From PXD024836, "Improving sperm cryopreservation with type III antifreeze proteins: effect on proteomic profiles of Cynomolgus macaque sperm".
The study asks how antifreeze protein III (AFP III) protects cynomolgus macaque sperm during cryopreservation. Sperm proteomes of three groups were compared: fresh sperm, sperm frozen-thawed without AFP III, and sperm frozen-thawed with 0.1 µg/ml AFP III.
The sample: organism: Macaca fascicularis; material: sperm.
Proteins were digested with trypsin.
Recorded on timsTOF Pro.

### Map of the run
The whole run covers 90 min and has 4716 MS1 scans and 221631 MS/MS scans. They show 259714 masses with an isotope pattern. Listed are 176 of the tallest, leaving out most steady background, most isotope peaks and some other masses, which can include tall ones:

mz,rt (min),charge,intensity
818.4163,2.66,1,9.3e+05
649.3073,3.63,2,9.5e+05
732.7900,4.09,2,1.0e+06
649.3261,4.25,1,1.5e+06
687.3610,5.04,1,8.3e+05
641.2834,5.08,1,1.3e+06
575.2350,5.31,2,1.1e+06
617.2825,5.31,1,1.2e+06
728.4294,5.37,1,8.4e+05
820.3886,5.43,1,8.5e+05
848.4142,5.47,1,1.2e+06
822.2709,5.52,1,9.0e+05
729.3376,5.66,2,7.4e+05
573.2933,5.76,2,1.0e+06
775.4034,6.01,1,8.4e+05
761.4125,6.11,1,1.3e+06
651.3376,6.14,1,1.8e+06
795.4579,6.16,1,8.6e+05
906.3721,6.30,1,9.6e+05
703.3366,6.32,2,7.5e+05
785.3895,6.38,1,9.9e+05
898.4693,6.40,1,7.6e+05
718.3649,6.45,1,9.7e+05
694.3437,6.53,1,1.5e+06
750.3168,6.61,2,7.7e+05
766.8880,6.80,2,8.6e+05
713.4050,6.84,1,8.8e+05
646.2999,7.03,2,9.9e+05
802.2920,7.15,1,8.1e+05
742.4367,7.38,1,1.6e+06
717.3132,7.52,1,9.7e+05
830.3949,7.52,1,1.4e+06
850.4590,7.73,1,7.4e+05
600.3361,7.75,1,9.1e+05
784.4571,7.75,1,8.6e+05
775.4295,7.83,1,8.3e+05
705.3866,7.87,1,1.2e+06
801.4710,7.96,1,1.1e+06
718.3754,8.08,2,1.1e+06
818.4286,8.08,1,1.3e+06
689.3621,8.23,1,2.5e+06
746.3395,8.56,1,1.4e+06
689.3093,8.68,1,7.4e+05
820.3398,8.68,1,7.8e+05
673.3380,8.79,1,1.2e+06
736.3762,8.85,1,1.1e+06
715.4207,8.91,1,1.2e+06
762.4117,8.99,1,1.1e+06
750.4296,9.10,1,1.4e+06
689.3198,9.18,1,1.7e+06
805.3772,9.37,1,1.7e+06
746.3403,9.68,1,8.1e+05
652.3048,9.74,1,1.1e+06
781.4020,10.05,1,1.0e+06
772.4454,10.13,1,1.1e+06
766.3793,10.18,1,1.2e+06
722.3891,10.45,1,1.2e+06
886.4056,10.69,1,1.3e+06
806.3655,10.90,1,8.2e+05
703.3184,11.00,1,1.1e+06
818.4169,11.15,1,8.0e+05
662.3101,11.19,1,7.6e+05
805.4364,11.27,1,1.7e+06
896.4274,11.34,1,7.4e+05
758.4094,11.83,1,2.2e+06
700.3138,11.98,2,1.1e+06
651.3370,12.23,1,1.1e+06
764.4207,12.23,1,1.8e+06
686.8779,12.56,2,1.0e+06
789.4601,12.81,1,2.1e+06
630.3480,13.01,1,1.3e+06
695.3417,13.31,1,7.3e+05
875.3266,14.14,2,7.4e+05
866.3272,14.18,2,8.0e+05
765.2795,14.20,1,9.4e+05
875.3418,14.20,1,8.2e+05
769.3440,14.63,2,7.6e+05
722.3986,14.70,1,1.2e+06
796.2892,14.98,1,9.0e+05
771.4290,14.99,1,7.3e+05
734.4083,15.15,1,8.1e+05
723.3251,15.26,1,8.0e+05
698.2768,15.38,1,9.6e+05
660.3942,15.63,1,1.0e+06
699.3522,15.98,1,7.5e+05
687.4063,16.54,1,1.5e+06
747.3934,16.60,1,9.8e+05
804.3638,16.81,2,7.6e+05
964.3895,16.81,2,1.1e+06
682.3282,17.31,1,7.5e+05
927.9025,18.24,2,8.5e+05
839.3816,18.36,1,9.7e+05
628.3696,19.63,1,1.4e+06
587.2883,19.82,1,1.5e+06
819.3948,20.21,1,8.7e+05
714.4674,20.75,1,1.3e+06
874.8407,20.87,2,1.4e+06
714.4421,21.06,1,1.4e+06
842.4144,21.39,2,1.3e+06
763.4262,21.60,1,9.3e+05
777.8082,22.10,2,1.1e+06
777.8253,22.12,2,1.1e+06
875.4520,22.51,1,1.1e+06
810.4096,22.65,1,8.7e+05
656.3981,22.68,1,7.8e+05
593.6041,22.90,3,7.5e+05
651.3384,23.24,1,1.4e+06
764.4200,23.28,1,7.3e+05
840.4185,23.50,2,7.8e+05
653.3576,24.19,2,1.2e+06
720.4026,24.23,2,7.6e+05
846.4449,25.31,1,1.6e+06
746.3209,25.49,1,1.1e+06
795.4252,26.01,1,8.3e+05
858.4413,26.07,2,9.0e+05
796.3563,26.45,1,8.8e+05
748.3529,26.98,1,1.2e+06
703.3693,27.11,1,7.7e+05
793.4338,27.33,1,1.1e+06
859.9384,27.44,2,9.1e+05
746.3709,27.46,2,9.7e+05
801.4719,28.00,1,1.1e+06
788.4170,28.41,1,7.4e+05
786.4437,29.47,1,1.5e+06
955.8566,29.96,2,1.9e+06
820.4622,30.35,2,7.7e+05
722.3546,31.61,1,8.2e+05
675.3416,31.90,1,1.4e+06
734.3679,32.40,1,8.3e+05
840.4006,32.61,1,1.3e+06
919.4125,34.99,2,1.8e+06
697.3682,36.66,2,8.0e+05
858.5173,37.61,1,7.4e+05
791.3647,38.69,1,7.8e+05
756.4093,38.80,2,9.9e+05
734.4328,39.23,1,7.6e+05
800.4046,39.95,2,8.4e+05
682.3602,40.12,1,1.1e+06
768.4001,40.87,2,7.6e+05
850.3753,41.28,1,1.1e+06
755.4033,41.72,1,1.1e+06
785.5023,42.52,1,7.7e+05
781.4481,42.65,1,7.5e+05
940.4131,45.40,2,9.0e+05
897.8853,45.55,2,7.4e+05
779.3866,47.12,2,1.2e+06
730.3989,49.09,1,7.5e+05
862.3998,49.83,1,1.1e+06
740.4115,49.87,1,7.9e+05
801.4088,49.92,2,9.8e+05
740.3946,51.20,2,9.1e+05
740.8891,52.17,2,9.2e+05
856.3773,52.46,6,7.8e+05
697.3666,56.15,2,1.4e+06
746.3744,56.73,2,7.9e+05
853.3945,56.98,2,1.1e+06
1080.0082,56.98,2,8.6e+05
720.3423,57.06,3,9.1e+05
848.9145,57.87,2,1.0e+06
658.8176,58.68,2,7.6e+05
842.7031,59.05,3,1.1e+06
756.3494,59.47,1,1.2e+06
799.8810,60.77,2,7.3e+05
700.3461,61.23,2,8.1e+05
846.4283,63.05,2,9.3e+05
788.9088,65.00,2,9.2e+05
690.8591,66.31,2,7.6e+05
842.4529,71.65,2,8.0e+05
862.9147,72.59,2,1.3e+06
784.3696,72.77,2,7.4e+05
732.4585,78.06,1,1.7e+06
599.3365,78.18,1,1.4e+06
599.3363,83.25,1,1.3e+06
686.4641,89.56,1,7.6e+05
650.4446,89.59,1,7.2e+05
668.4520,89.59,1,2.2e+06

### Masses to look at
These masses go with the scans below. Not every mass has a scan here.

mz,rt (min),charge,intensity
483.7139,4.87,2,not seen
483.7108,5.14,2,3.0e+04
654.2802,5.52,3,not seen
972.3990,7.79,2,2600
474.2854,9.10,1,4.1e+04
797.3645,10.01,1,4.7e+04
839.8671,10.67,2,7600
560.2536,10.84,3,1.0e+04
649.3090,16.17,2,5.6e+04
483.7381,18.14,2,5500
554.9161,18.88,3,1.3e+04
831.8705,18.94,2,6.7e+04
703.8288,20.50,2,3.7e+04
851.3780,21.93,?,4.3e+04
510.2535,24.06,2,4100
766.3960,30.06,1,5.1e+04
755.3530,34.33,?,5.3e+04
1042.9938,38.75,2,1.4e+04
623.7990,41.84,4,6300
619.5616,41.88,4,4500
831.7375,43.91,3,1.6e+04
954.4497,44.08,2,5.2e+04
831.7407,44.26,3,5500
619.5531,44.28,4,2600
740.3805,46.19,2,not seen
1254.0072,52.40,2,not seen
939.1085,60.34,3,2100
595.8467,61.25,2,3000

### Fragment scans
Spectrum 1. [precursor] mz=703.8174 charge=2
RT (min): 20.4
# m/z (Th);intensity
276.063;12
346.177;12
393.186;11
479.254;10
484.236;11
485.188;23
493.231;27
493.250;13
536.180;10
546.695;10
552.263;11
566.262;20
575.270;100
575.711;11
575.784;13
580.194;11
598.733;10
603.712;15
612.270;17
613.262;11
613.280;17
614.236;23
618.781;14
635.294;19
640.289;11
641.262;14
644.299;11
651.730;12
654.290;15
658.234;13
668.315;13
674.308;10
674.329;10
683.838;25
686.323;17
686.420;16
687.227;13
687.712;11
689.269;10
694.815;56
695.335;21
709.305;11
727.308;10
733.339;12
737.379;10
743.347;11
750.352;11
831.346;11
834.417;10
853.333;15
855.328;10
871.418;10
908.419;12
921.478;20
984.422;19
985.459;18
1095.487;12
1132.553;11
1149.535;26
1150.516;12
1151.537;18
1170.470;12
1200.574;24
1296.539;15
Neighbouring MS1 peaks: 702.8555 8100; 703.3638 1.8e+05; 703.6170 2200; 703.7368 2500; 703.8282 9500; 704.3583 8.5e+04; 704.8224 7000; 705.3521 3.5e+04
Candidate: QEPGSNEEIKEF
ID confidence: 0.80
Annotated peaks:
ion	m/z
y10	1149.535
y10 2+	575.270
b9	984.422
y10-H2O 2+	566.262
b8-H2O	853.333
b10-NH3	1095.487
b11-H2O 2+	612.270
prec-H2O 2+	694.815
int PGSNEE	614.236

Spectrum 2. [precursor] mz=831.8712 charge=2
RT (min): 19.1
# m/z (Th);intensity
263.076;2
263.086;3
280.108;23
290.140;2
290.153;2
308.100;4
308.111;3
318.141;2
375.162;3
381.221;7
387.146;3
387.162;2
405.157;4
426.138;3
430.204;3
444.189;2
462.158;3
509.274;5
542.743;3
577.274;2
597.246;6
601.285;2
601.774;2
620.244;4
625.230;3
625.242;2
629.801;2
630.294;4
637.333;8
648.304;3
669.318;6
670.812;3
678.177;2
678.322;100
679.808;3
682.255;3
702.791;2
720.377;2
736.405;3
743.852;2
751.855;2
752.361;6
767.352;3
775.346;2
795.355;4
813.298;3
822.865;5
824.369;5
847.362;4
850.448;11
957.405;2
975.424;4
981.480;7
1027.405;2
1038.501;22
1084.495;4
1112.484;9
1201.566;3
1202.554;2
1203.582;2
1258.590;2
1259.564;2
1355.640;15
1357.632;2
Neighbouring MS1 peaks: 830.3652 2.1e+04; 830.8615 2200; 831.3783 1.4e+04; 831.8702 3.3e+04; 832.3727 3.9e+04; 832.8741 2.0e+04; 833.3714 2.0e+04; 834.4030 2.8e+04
Candidate: C(cam)FPGYGMNVQQHPK
ID confidence: 0.99
Annotated peaks:
ion	m/z
y3	381.221
y4	509.274
y5	637.333
y6	736.405
y7	850.448
y8	981.480
y9	1038.501
y10	1201.566
y10 2+	601.285
y11	1258.590
y11 2+	629.801
y12	1355.640
y12 2+	678.322
y13 2+	751.855
b2	308.100
b3	405.157
b5	625.242
b6	682.255
b7	813.298
b3-H2O	387.146
a2	280.108
a5	597.246
prec-H2O 2+	822.865
int PGY	318.141
int PGYG	375.162
int PGYGMN	620.244

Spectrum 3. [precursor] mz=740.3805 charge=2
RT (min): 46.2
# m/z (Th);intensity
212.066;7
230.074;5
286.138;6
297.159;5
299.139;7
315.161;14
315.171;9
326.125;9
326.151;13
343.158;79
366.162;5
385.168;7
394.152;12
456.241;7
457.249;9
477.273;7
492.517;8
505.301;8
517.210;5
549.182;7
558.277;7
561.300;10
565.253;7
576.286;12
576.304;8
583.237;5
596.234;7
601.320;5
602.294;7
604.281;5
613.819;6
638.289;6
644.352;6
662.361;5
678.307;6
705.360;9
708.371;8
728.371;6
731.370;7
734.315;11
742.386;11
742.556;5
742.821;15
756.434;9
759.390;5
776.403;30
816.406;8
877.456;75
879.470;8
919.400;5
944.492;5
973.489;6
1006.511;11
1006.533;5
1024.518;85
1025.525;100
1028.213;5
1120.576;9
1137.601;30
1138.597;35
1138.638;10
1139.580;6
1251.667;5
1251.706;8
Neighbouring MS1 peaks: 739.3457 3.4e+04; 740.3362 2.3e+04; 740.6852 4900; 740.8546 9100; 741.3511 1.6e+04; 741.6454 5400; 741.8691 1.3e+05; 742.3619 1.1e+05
Candidate: NDIIFTNSVESLK
ID confidence: 0.99
Annotated peaks:
ion	m/z
y6	662.361
y7	776.403
y8	877.456
y9	1024.518
y10	1137.601
b2	230.074
b3	343.158
b4	456.241
y6-H2O	644.352
y7-NH3	759.390
y9-H2O	1006.511
y10-NH3	1120.576
b2-H2O	212.066
b3-NH3	326.125
a3	315.161
prec-H2O 2+	731.370
y9 iso1	1025.525
y10 iso1	1138.597

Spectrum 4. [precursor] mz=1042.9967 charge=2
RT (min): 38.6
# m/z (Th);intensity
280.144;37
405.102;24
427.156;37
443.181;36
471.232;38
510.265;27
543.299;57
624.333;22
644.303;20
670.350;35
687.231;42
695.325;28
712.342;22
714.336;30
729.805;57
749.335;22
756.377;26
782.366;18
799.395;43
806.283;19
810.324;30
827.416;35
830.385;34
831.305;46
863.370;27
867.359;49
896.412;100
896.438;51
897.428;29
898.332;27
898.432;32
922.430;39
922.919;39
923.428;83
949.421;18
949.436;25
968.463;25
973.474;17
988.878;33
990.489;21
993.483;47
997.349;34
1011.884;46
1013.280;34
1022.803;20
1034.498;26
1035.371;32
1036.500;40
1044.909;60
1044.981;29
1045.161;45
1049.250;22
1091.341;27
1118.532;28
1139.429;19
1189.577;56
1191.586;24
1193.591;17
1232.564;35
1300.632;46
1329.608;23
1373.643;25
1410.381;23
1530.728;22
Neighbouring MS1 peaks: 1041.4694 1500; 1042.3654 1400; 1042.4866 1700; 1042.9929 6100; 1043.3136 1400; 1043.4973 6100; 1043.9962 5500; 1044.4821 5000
Candidate: IQGQELSAYQAPSPPAHSGF
ID confidence: 0.45
Annotated peaks:
ion	m/z
y7	712.342
y9	896.438
y13	1329.608
y18 2+	922.430
b7	756.377
b8	827.416
b9	990.489
b10	1118.532
b11	1189.577
b13	1373.643
y10-H2O	949.436
b9-NH3	973.474
b18-NH3 2+	923.428
prec-NH3 2+	1034.498

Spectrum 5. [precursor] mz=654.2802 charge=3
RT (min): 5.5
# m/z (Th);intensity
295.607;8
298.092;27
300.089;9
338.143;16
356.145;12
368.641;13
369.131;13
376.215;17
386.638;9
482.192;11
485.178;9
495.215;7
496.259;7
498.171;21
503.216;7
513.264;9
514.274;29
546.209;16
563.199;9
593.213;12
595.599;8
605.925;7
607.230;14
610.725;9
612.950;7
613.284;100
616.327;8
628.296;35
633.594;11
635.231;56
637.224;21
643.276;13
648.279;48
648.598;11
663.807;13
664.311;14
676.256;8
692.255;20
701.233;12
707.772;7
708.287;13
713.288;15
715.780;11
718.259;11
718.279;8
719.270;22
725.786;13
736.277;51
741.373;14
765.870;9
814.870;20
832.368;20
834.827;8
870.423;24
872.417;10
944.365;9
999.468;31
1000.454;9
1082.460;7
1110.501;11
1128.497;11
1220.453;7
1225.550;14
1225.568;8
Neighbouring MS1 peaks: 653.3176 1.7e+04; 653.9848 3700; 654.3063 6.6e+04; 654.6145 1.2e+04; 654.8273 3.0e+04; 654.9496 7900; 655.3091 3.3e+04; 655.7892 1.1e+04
Candidate: C(cam)HAEHTPEEEIDHTGAK
ID confidence: 0.99
Annotated peaks:
ion	m/z
y4	376.215
y6	628.296
y7	741.373
y8	870.423
y9	999.468
y10	1128.497
y11	1225.568
y11 2+	613.284
y12 2+	663.807
y15 2+	832.368
b2	298.092
b3	369.131
b4	498.171
b5	635.231
b6	736.277
b6 2+	368.641
b9 2+	546.209
b10	1220.453
b10 2+	610.725
y10-H2O	1110.501
b6-H2O	718.259
b8-H2O	944.365
b12-H2O 2+	715.780
b14-H2O 2+	834.827
prec-H2O 3+	648.279
prec-NH3 3+	648.598
int HAE	338.143
int PEE	356.145
int EIDH	495.215
int PEEEID	713.288
y12 2+ iso1	664.311

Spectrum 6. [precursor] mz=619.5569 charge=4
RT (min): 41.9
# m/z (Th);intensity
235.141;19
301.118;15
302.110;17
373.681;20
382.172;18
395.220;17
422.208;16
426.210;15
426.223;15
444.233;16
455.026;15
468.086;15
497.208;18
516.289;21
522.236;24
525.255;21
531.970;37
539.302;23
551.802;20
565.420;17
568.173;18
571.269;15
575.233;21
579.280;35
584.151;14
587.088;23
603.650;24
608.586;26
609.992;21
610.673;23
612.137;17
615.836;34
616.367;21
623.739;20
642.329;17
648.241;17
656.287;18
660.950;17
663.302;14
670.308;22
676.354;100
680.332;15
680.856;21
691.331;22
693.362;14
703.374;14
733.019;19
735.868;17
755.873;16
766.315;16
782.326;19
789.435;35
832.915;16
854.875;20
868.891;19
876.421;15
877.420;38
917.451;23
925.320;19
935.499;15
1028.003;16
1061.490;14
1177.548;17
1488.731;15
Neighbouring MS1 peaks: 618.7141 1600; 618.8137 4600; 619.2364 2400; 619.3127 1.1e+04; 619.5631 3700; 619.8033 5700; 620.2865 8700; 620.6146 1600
Candidate: YVGTWVNGQQ(-nh3)EGAAELIHLNHR
ID confidence: 0.30
Not ruled out: YVGTWVN(-nh3)GQQEGAAELIHLNHR (prob. 0.05)
Too few site-determining ions to place the modification firmly.
Annotated peaks (top candidate):
ion	m/z
y3	426.223
y4	539.302
y5	676.354
y6	789.435
y6 2+	395.220
y8 2+	516.289
y9 2+	551.802
y11 2+	615.836
y13 2+	735.868
y18 2+	1028.003
b8	877.420
y16-H2O 2+	876.421
a2	235.141

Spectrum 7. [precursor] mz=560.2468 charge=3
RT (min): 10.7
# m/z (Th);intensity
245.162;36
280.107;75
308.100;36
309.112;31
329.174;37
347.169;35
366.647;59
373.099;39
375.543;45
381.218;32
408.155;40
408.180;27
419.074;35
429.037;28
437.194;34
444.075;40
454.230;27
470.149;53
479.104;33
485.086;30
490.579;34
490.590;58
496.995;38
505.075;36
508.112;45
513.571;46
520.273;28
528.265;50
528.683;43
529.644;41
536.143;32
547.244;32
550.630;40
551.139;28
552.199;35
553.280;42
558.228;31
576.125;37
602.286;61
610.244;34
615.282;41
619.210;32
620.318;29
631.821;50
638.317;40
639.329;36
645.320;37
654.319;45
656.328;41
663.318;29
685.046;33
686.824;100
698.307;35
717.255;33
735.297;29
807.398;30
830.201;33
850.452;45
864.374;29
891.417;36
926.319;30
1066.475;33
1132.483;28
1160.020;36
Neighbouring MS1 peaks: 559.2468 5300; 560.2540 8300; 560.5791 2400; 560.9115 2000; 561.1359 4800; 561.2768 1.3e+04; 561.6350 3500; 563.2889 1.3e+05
Against scan 2, this peptide measures about 15.99 Da heavier. Shared peaks include scan 2's b2, y3 and y7.
Candidate: C(cam)FPGYGM(ox)NVQQHPK
ID confidence: 0.60
Annotated peaks:
ion	m/z
y3	381.218
y7	850.452
b2	308.100
y5-NH3	620.318
b8-NH3	926.319
a2	280.107

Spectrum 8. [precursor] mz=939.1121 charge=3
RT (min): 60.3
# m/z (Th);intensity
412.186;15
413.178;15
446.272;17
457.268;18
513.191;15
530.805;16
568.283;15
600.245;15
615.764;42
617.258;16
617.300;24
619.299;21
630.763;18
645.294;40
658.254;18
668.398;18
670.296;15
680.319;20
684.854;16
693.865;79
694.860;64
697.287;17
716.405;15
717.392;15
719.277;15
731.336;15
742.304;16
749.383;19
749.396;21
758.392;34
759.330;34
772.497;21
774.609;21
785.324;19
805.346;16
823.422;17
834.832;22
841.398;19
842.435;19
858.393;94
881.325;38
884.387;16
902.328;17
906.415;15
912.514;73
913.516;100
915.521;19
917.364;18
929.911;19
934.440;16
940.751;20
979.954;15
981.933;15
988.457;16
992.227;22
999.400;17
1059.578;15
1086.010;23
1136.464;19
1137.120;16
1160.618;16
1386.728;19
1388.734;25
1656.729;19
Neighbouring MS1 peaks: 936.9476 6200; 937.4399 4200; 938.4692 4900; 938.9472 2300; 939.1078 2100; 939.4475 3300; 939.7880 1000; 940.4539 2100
Candidate: TANQMVNVC(cam)DPAQPETFPVAQALASR
ID confidence: 0.60
Annotated peaks:
ion	m/z
y4	446.272
y7	716.405
y9	912.514
y10	1059.578
y11	1160.618
y13	1386.728
y13 2+	693.865
y20 2+	1086.010
b6	645.294
b7	759.330
b8	858.393
y13-H2O 2+	684.854
y14-NH3 2+	749.383
b7-NH3	742.304
b8-NH3	841.398
a6	617.300

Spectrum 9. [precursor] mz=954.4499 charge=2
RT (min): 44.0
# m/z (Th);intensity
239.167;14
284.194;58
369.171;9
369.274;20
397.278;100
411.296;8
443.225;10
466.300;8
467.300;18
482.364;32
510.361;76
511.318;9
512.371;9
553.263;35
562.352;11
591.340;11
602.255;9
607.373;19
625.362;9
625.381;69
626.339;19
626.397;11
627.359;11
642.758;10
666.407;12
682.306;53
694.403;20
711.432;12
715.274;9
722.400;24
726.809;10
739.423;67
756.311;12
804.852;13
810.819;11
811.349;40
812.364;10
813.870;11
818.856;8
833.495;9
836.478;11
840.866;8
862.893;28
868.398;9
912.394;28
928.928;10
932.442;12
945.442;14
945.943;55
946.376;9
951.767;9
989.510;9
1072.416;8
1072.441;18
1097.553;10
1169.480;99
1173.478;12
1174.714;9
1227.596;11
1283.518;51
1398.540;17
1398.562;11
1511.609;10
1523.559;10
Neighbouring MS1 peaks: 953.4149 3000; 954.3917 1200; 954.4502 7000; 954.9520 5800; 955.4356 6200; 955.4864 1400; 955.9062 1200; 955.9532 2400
Candidate: ALVLLDNPC(cam)TEETNYR
ID confidence: 0.99
Annotated peaks:
ion	m/z
y4	553.263
y5	682.306
y6	811.349
y7	912.394
y8	1072.441
y9	1169.480
y10	1283.518
y11	1398.562
y12	1511.609
y12 2+	756.311
b3	284.194
b4	397.278
b5	510.361
b6	625.381
b7	739.423
b8	836.478
b10	1097.553
b6-H2O	607.373
b7-NH3	722.400
a5	482.364
a7	711.432
prec-H2O 2+	945.442
prec-NH3 2+	945.943

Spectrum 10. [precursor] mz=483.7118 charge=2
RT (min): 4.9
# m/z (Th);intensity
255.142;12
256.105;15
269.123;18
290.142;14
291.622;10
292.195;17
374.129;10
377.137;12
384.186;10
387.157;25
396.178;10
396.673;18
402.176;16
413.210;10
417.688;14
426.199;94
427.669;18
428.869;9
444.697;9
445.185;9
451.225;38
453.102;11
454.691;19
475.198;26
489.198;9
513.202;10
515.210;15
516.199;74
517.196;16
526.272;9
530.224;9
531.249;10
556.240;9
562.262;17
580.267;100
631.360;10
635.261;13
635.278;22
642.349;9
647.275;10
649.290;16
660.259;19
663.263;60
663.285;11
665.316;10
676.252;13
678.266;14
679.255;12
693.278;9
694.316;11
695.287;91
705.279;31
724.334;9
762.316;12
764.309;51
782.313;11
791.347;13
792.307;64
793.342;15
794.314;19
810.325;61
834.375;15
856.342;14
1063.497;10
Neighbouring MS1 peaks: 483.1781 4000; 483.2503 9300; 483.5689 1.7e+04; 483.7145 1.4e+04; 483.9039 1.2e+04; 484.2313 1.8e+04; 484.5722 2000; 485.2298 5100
Candidate: DRDEFER
ID confidence: 0.90
Annotated peaks:
ion	m/z
y3	451.225
y4	580.267
y5	695.287
y6 2+	426.199
b3	387.157
b4	516.199
b5	663.263
b6	792.307
y5-NH3	678.266
y6-NH3 2+	417.688
a6	764.309
prec-NH3 2+	475.198

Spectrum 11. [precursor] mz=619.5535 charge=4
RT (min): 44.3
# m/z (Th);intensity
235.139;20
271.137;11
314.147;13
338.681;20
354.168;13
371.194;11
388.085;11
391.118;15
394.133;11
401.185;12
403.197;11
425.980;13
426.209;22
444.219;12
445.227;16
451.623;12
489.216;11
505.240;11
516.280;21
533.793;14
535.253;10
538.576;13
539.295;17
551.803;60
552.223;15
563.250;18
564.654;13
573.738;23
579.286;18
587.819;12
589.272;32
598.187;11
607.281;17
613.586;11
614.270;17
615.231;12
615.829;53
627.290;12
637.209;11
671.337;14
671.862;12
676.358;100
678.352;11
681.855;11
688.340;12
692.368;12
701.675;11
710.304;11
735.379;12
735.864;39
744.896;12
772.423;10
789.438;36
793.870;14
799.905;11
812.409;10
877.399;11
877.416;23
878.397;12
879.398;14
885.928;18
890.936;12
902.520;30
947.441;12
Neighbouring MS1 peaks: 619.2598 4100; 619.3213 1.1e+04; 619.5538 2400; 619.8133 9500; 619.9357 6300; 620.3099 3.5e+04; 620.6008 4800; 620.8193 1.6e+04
Candidate: YVGTWVNGQQ(-nh3)EGAAELIHLNHR
ID confidence: 0.35
Annotated peaks:
ion	m/z
y3	426.209
y4	539.295
y5	676.358
y5 2+	338.681
y6	789.438
y7	902.520
y8 2+	516.280
y9 2+	551.803
y11 2+	615.829
y13 2+	735.864
y14 2+	799.905
b5	607.281
b8	877.416
y6-NH3	772.423
y12-H2O 2+	671.337
b4-H2O	403.197
b5-H2O	589.272
b6-H2O	688.340
a2	235.139
a5	579.286
int VNG	271.137
int VGTW	444.219

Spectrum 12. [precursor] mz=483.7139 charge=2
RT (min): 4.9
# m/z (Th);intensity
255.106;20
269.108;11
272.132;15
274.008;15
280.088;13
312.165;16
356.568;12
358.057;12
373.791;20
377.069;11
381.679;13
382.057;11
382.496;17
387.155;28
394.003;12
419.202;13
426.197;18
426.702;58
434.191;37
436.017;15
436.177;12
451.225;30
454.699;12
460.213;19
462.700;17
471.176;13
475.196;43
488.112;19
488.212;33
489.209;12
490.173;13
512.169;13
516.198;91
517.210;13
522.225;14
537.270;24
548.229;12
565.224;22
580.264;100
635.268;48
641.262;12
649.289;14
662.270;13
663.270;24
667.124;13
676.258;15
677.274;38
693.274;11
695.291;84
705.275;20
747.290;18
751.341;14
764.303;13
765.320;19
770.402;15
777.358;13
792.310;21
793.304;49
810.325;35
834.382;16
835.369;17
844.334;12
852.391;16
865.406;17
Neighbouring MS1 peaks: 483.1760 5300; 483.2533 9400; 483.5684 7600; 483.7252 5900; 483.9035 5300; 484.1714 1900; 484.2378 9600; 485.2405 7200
Same precursor as scan 10 and at about the same time. Shared peaks include scan 10's b3, b4, b5, b6, y3, y4, y5 and y6 2+.
Candidate: DRDEFER
ID confidence: 0.85
Annotated peaks:
ion	m/z
y3	451.225
y4	580.264
y5	695.291
y6 2+	426.197
b2	272.132
b3	387.155
b4	516.198
b5	663.270
b6	792.310
y3-NH3	434.191
y5-H2O	677.274
b2-NH3	255.106
a5	635.268
prec-NH3 2+	475.196

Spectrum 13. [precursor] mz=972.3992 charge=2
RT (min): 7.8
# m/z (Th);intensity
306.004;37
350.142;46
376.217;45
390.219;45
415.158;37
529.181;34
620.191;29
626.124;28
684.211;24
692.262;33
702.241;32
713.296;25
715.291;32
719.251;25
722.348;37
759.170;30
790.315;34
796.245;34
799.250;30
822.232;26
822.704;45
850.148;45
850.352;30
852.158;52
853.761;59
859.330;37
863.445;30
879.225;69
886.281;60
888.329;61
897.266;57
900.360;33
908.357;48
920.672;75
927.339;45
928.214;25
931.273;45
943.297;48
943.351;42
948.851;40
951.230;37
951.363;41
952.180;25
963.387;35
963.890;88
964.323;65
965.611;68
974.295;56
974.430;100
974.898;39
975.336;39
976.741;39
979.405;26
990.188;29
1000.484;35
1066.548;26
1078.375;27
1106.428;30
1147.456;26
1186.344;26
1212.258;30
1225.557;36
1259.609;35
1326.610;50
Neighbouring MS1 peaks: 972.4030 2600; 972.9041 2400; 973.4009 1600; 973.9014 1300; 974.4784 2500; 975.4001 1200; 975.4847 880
Candidate: C(pyrocam)HAEHTPEEEIDHTGAK
ID confidence: 0.25
Annotated peaks:
ion	m/z
y4	376.217
y11	1225.557
y12	1326.610
b6	719.251
b8-H2O	927.339
prec-NH3 2+	963.890

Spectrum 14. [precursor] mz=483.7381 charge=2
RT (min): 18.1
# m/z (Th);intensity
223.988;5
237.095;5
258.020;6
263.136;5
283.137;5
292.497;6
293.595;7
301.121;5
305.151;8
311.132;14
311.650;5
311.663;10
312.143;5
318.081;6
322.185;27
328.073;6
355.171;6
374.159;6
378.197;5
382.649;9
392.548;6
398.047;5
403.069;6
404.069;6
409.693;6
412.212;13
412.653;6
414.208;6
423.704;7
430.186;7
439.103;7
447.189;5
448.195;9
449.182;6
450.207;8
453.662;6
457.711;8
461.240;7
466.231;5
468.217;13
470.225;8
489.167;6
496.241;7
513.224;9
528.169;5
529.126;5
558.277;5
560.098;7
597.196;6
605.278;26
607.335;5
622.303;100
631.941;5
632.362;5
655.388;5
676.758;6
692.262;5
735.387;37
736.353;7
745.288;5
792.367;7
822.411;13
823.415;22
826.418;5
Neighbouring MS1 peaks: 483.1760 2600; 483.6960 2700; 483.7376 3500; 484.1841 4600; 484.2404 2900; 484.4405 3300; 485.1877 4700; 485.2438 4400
Candidate: SGSLHYFR
ID confidence: 0.95
Annotated peaks:
ion	m/z
y2	322.185
y4	622.303
y4 2+	311.663
y5	735.387
y6	822.411
b7	792.367
y3-NH3	468.217
y4-NH3	605.278
int LHY	414.208
int HYF	448.195

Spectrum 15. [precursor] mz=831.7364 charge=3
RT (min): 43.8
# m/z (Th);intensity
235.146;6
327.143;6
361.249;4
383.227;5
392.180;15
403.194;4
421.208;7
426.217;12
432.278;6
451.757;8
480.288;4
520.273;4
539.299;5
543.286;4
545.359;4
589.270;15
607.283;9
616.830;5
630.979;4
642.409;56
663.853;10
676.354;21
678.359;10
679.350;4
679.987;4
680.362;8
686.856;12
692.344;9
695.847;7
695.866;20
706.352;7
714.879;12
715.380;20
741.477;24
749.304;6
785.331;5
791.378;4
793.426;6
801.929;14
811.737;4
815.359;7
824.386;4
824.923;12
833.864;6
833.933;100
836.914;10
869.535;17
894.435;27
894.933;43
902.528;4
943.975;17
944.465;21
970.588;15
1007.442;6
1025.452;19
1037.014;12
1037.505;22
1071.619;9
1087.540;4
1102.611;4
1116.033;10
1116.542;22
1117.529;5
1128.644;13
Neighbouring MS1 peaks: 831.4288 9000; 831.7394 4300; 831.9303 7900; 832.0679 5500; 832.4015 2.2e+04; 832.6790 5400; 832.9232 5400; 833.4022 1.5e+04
Candidate: YVGTWVN(deam)GQQEGAAELIHLNHR
ID confidence: 0.95
Annotated peaks:
ion	m/z
y3	426.217
y4	539.299
y5	676.354
y7	902.528
y9	1102.611
y12 2+	680.362
y15 2+	836.914
y16 2+	894.435
y17 2+	943.975
y18 2+	1037.014
y19 2+	1087.540
y20 2+	1116.033
b4	421.208
b5	607.283
b6	706.352
y9-NH3 2+	543.286
b4-H2O	403.194
b5-H2O	589.270
a2	235.146
a6	678.359
y16 2+ iso1	894.933
y20 2+ iso1	1116.542

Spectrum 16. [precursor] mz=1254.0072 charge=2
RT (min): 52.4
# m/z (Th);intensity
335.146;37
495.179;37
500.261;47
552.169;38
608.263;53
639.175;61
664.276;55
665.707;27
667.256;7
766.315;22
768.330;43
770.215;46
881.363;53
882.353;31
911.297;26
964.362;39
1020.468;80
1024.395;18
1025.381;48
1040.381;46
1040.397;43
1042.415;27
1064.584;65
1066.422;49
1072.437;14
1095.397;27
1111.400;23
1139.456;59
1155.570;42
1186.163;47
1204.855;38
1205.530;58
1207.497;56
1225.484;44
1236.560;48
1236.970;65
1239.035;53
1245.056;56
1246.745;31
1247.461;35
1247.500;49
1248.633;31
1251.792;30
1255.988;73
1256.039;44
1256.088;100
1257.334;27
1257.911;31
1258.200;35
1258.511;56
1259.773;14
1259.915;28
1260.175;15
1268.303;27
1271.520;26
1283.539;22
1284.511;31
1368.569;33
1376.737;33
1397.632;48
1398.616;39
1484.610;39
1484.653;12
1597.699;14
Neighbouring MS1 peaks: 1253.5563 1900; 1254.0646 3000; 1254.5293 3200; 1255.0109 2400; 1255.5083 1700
Candidate: C(cam)C(cam)ETSC(cam)ILSLGSVC(cam)NTGLC(cam)C(cam)R
ID confidence: 0.90
Annotated peaks:
ion	m/z
y2	335.146
y3	495.179
y4	608.263
y6	766.315
y8	1040.397
y9	1139.456
y11	1283.539
b7	911.297
b8	1024.395
b9	1111.400
b12	1368.569
y18-H2O 2+	1020.468

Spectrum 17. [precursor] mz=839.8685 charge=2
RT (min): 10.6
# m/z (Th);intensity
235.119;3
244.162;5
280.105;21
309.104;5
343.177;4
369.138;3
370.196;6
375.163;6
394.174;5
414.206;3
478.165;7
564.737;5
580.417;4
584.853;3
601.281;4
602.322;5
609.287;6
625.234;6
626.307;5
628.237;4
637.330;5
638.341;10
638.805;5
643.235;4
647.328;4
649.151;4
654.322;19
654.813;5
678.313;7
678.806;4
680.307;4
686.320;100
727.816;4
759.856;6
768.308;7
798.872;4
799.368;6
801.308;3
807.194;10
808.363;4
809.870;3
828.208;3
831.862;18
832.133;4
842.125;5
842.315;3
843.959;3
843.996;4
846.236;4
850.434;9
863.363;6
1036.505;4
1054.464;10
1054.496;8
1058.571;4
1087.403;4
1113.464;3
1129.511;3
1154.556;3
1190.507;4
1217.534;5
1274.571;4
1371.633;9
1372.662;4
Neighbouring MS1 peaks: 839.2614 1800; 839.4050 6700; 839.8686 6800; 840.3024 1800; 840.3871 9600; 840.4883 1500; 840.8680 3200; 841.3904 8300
Against scan 2, the neutral mass is about 15.99 Da heavier. Shared peaks include that scan's b5, y5 and y7. Shifted by that mass, divided by the ion's charge: that scan's y9 to 1054.496, y10 to 1217.534, y10 2+ to 609.287, y11 to 1274.571, y12 to 1371.633.
Candidate: C(cam)FPGYGM(ox)NVQQHPK
ID confidence: 0.99
Annotated peaks:
ion	m/z
y2	244.162
y5	637.330
y7	850.434
y9	1054.496
y10	1217.534
y10 2+	609.287
y11	1274.571
y12	1371.633
y12 2+	686.320
y13 2+	759.856
b5	625.234
y12-CH4SO 2+	654.322
a2	280.105
int PGYG	375.163

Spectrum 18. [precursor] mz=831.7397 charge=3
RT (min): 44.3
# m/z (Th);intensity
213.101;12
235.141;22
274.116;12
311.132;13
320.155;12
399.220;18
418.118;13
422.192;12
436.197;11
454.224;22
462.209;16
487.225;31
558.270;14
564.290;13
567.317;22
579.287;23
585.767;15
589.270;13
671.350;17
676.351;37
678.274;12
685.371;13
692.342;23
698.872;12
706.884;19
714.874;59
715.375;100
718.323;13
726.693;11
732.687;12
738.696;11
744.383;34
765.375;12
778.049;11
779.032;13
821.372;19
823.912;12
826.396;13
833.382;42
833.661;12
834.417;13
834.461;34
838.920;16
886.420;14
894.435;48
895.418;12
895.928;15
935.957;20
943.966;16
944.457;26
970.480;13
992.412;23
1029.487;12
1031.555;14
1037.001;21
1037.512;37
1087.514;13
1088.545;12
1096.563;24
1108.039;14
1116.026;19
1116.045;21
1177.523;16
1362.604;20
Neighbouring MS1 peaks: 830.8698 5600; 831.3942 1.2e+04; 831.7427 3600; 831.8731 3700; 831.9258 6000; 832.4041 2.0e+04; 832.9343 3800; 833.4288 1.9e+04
The same precursor as scan 15 and at about the same time. The peaks in common include scan 15's y5, y16 2+, y17 2+, y18 2+ and y20 2+.
Candidate: YVGTWVN(deam)GQQEGAAELIHLNHR
ID confidence: 0.80
Annotated peaks:
ion	m/z
y5	676.351
y8	1031.555
y13 2+	744.383
y16 2+	894.435
y17 2+	943.966
y18 2+	1037.001
y19 2+	1087.514
y20 2+	1116.045
b3	320.155
b7	821.372
y12-H2O 2+	671.350
b5-H2O	589.270
a2	235.141

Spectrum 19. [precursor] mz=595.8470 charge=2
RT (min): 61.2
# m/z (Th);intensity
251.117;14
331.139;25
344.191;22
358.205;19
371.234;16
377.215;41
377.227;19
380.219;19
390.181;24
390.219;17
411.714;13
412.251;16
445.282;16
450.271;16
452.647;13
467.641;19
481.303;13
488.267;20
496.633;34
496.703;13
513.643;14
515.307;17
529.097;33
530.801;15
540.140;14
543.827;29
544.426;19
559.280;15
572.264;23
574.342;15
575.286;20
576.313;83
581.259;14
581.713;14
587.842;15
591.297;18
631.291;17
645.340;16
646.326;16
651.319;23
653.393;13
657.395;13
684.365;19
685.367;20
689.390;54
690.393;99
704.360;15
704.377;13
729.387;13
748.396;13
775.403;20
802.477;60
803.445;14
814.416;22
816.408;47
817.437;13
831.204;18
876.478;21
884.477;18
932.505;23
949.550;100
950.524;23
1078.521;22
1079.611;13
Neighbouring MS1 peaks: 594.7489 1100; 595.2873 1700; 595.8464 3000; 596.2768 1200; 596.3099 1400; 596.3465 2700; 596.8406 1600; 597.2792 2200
Candidate: IQFLLAQMVK
ID confidence: 0.98
Annotated peaks:
ion	m/z
y3	377.227
y5	576.313
y6	689.390
y7	802.477
y8	949.550
y5-NH3	559.280
y8-NH3	932.505
y9-NH3 2+	530.801
int AQM	331.139

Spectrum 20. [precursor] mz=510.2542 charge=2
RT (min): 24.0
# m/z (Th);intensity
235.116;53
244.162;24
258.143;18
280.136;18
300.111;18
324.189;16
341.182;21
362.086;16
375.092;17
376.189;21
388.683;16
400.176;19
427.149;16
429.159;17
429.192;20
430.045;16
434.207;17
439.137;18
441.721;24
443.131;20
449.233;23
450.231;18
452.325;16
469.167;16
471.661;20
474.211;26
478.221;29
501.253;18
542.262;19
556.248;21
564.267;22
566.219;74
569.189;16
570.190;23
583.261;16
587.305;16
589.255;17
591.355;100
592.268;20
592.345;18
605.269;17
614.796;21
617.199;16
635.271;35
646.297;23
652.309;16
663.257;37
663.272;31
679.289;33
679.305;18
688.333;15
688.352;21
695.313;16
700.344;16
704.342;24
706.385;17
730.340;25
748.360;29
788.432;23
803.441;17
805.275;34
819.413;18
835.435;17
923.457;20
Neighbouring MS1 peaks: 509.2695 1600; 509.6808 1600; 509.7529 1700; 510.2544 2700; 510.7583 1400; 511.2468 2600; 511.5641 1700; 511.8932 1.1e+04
Candidate: PSEDPHLPK
ID confidence: 0.95
Annotated peaks:
ion	m/z
y2	244.162
y5	591.355
y6	706.385
y7	835.435
b4	429.159
b6	663.272
b7 2+	388.683
a6	635.271
prec-H2O 2+	501.253

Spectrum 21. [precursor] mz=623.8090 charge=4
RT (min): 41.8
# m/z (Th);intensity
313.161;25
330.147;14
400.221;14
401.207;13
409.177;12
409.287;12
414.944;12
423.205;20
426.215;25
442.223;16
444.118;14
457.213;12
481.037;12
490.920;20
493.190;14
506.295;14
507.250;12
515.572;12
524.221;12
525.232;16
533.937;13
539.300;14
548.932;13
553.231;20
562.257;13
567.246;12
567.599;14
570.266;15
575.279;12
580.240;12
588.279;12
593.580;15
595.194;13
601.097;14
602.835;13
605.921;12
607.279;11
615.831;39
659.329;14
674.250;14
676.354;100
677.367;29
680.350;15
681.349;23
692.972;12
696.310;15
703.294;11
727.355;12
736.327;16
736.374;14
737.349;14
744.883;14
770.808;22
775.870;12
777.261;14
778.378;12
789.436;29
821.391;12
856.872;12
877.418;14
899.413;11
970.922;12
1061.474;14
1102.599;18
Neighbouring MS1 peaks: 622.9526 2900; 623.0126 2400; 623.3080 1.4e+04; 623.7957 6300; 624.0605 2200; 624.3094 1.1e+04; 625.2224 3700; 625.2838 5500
Compared with scan 15, this peptide measures about 0.98 Da lighter. Recurring here: scan 15's b5, y3, y4, y5, y9 and y12 2+.
Candidate: YVGTWVNGQQEGAAELIHLNHR
ID confidence: 0.90
Annotated peaks:
ion	m/z
y3	426.215
y4	539.300
y5	676.354
y6	789.436
y9	1102.599
y11 2+	615.831
y12 2+	680.350
b5	607.279
y5-NH3	659.329
int WVNG	457.213

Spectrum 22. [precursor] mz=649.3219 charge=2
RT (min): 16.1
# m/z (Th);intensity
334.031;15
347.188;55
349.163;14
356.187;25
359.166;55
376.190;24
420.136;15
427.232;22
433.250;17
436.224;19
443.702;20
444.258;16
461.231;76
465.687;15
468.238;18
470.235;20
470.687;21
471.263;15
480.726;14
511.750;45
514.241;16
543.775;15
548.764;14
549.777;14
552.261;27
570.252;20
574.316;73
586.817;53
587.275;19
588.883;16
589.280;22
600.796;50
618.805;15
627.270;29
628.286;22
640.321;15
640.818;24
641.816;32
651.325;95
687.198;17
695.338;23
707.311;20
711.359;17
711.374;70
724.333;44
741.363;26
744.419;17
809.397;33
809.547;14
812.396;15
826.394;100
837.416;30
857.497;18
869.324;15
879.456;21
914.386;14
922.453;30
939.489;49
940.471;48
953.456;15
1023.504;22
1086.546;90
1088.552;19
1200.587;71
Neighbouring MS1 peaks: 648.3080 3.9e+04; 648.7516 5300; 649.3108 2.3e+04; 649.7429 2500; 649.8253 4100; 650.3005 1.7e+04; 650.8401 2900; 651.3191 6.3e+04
Candidate: PNFLDHINAEK
ID confidence: 0.99
Annotated peaks:
ion	m/z
y3	347.188
y4	461.231
y5	574.316
y6	711.374
y6 2+	356.187
y7	826.394
y9	1086.546
y9 2+	543.775
y10	1200.587
y10 2+	600.796
b3	359.166
b5	587.275
b6	724.333
b7	837.416
b9 2+	511.750
y8-NH3	922.453
b5-NH3	570.252
b6-NH3	707.311
prec-H2O 2+	640.321
int HINA	436.224

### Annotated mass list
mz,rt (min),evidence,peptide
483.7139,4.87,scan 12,DRDEFER
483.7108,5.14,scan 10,DRDEFER
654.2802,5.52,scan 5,C(cam)HAEHTPEEEIDHTGAK
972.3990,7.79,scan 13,C(pyrocam)HAEHTPEEEIDHTGAK (only a guess)
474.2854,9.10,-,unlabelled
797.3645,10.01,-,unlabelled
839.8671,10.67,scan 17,C(cam)FPGYGM(ox)NVQQHPK
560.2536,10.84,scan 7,C(cam)FPGYGM(ox)NVQQHPK (uncertain)
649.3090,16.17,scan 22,PNFLDHINAEK
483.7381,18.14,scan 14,SGSLHYFR
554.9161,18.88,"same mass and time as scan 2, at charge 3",C(cam)FPGYGMNVQQHPK
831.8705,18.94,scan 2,C(cam)FPGYGMNVQQHPK
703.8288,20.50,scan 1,QEPGSNEEIKEF (uncertain)
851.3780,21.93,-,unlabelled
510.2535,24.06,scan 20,PSEDPHLPK
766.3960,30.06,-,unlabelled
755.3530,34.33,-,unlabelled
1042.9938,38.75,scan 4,IQGQELSAYQAPSPPAHSGF (only a guess)
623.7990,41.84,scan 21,YVGTWVNGQQEGAAELIHLNHR
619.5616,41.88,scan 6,YVGTWVNGQQ(-nh3)EGAAELIHLNHR (only a guess)
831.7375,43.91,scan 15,YVGTWVN(deam)GQQEGAAELIHLNHR
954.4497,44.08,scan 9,ALVLLDNPC(cam)TEETNYR
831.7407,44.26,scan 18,YVGTWVN(deam)GQQEGAAELIHLNHR (uncertain)
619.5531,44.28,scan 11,YVGTWVNGQQ(-nh3)EGAAELIHLNHR (only a guess)
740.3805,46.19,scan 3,NDIIFTNSVESLK
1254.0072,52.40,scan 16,C(cam)C(cam)ETSC(cam)ILSLGSVC(cam)NTGLC(cam)C(cam)R
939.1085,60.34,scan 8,TANQMVNVC(cam)DPAQPETFPVAQALASR (uncertain)
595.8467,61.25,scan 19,IQFLLAQMVK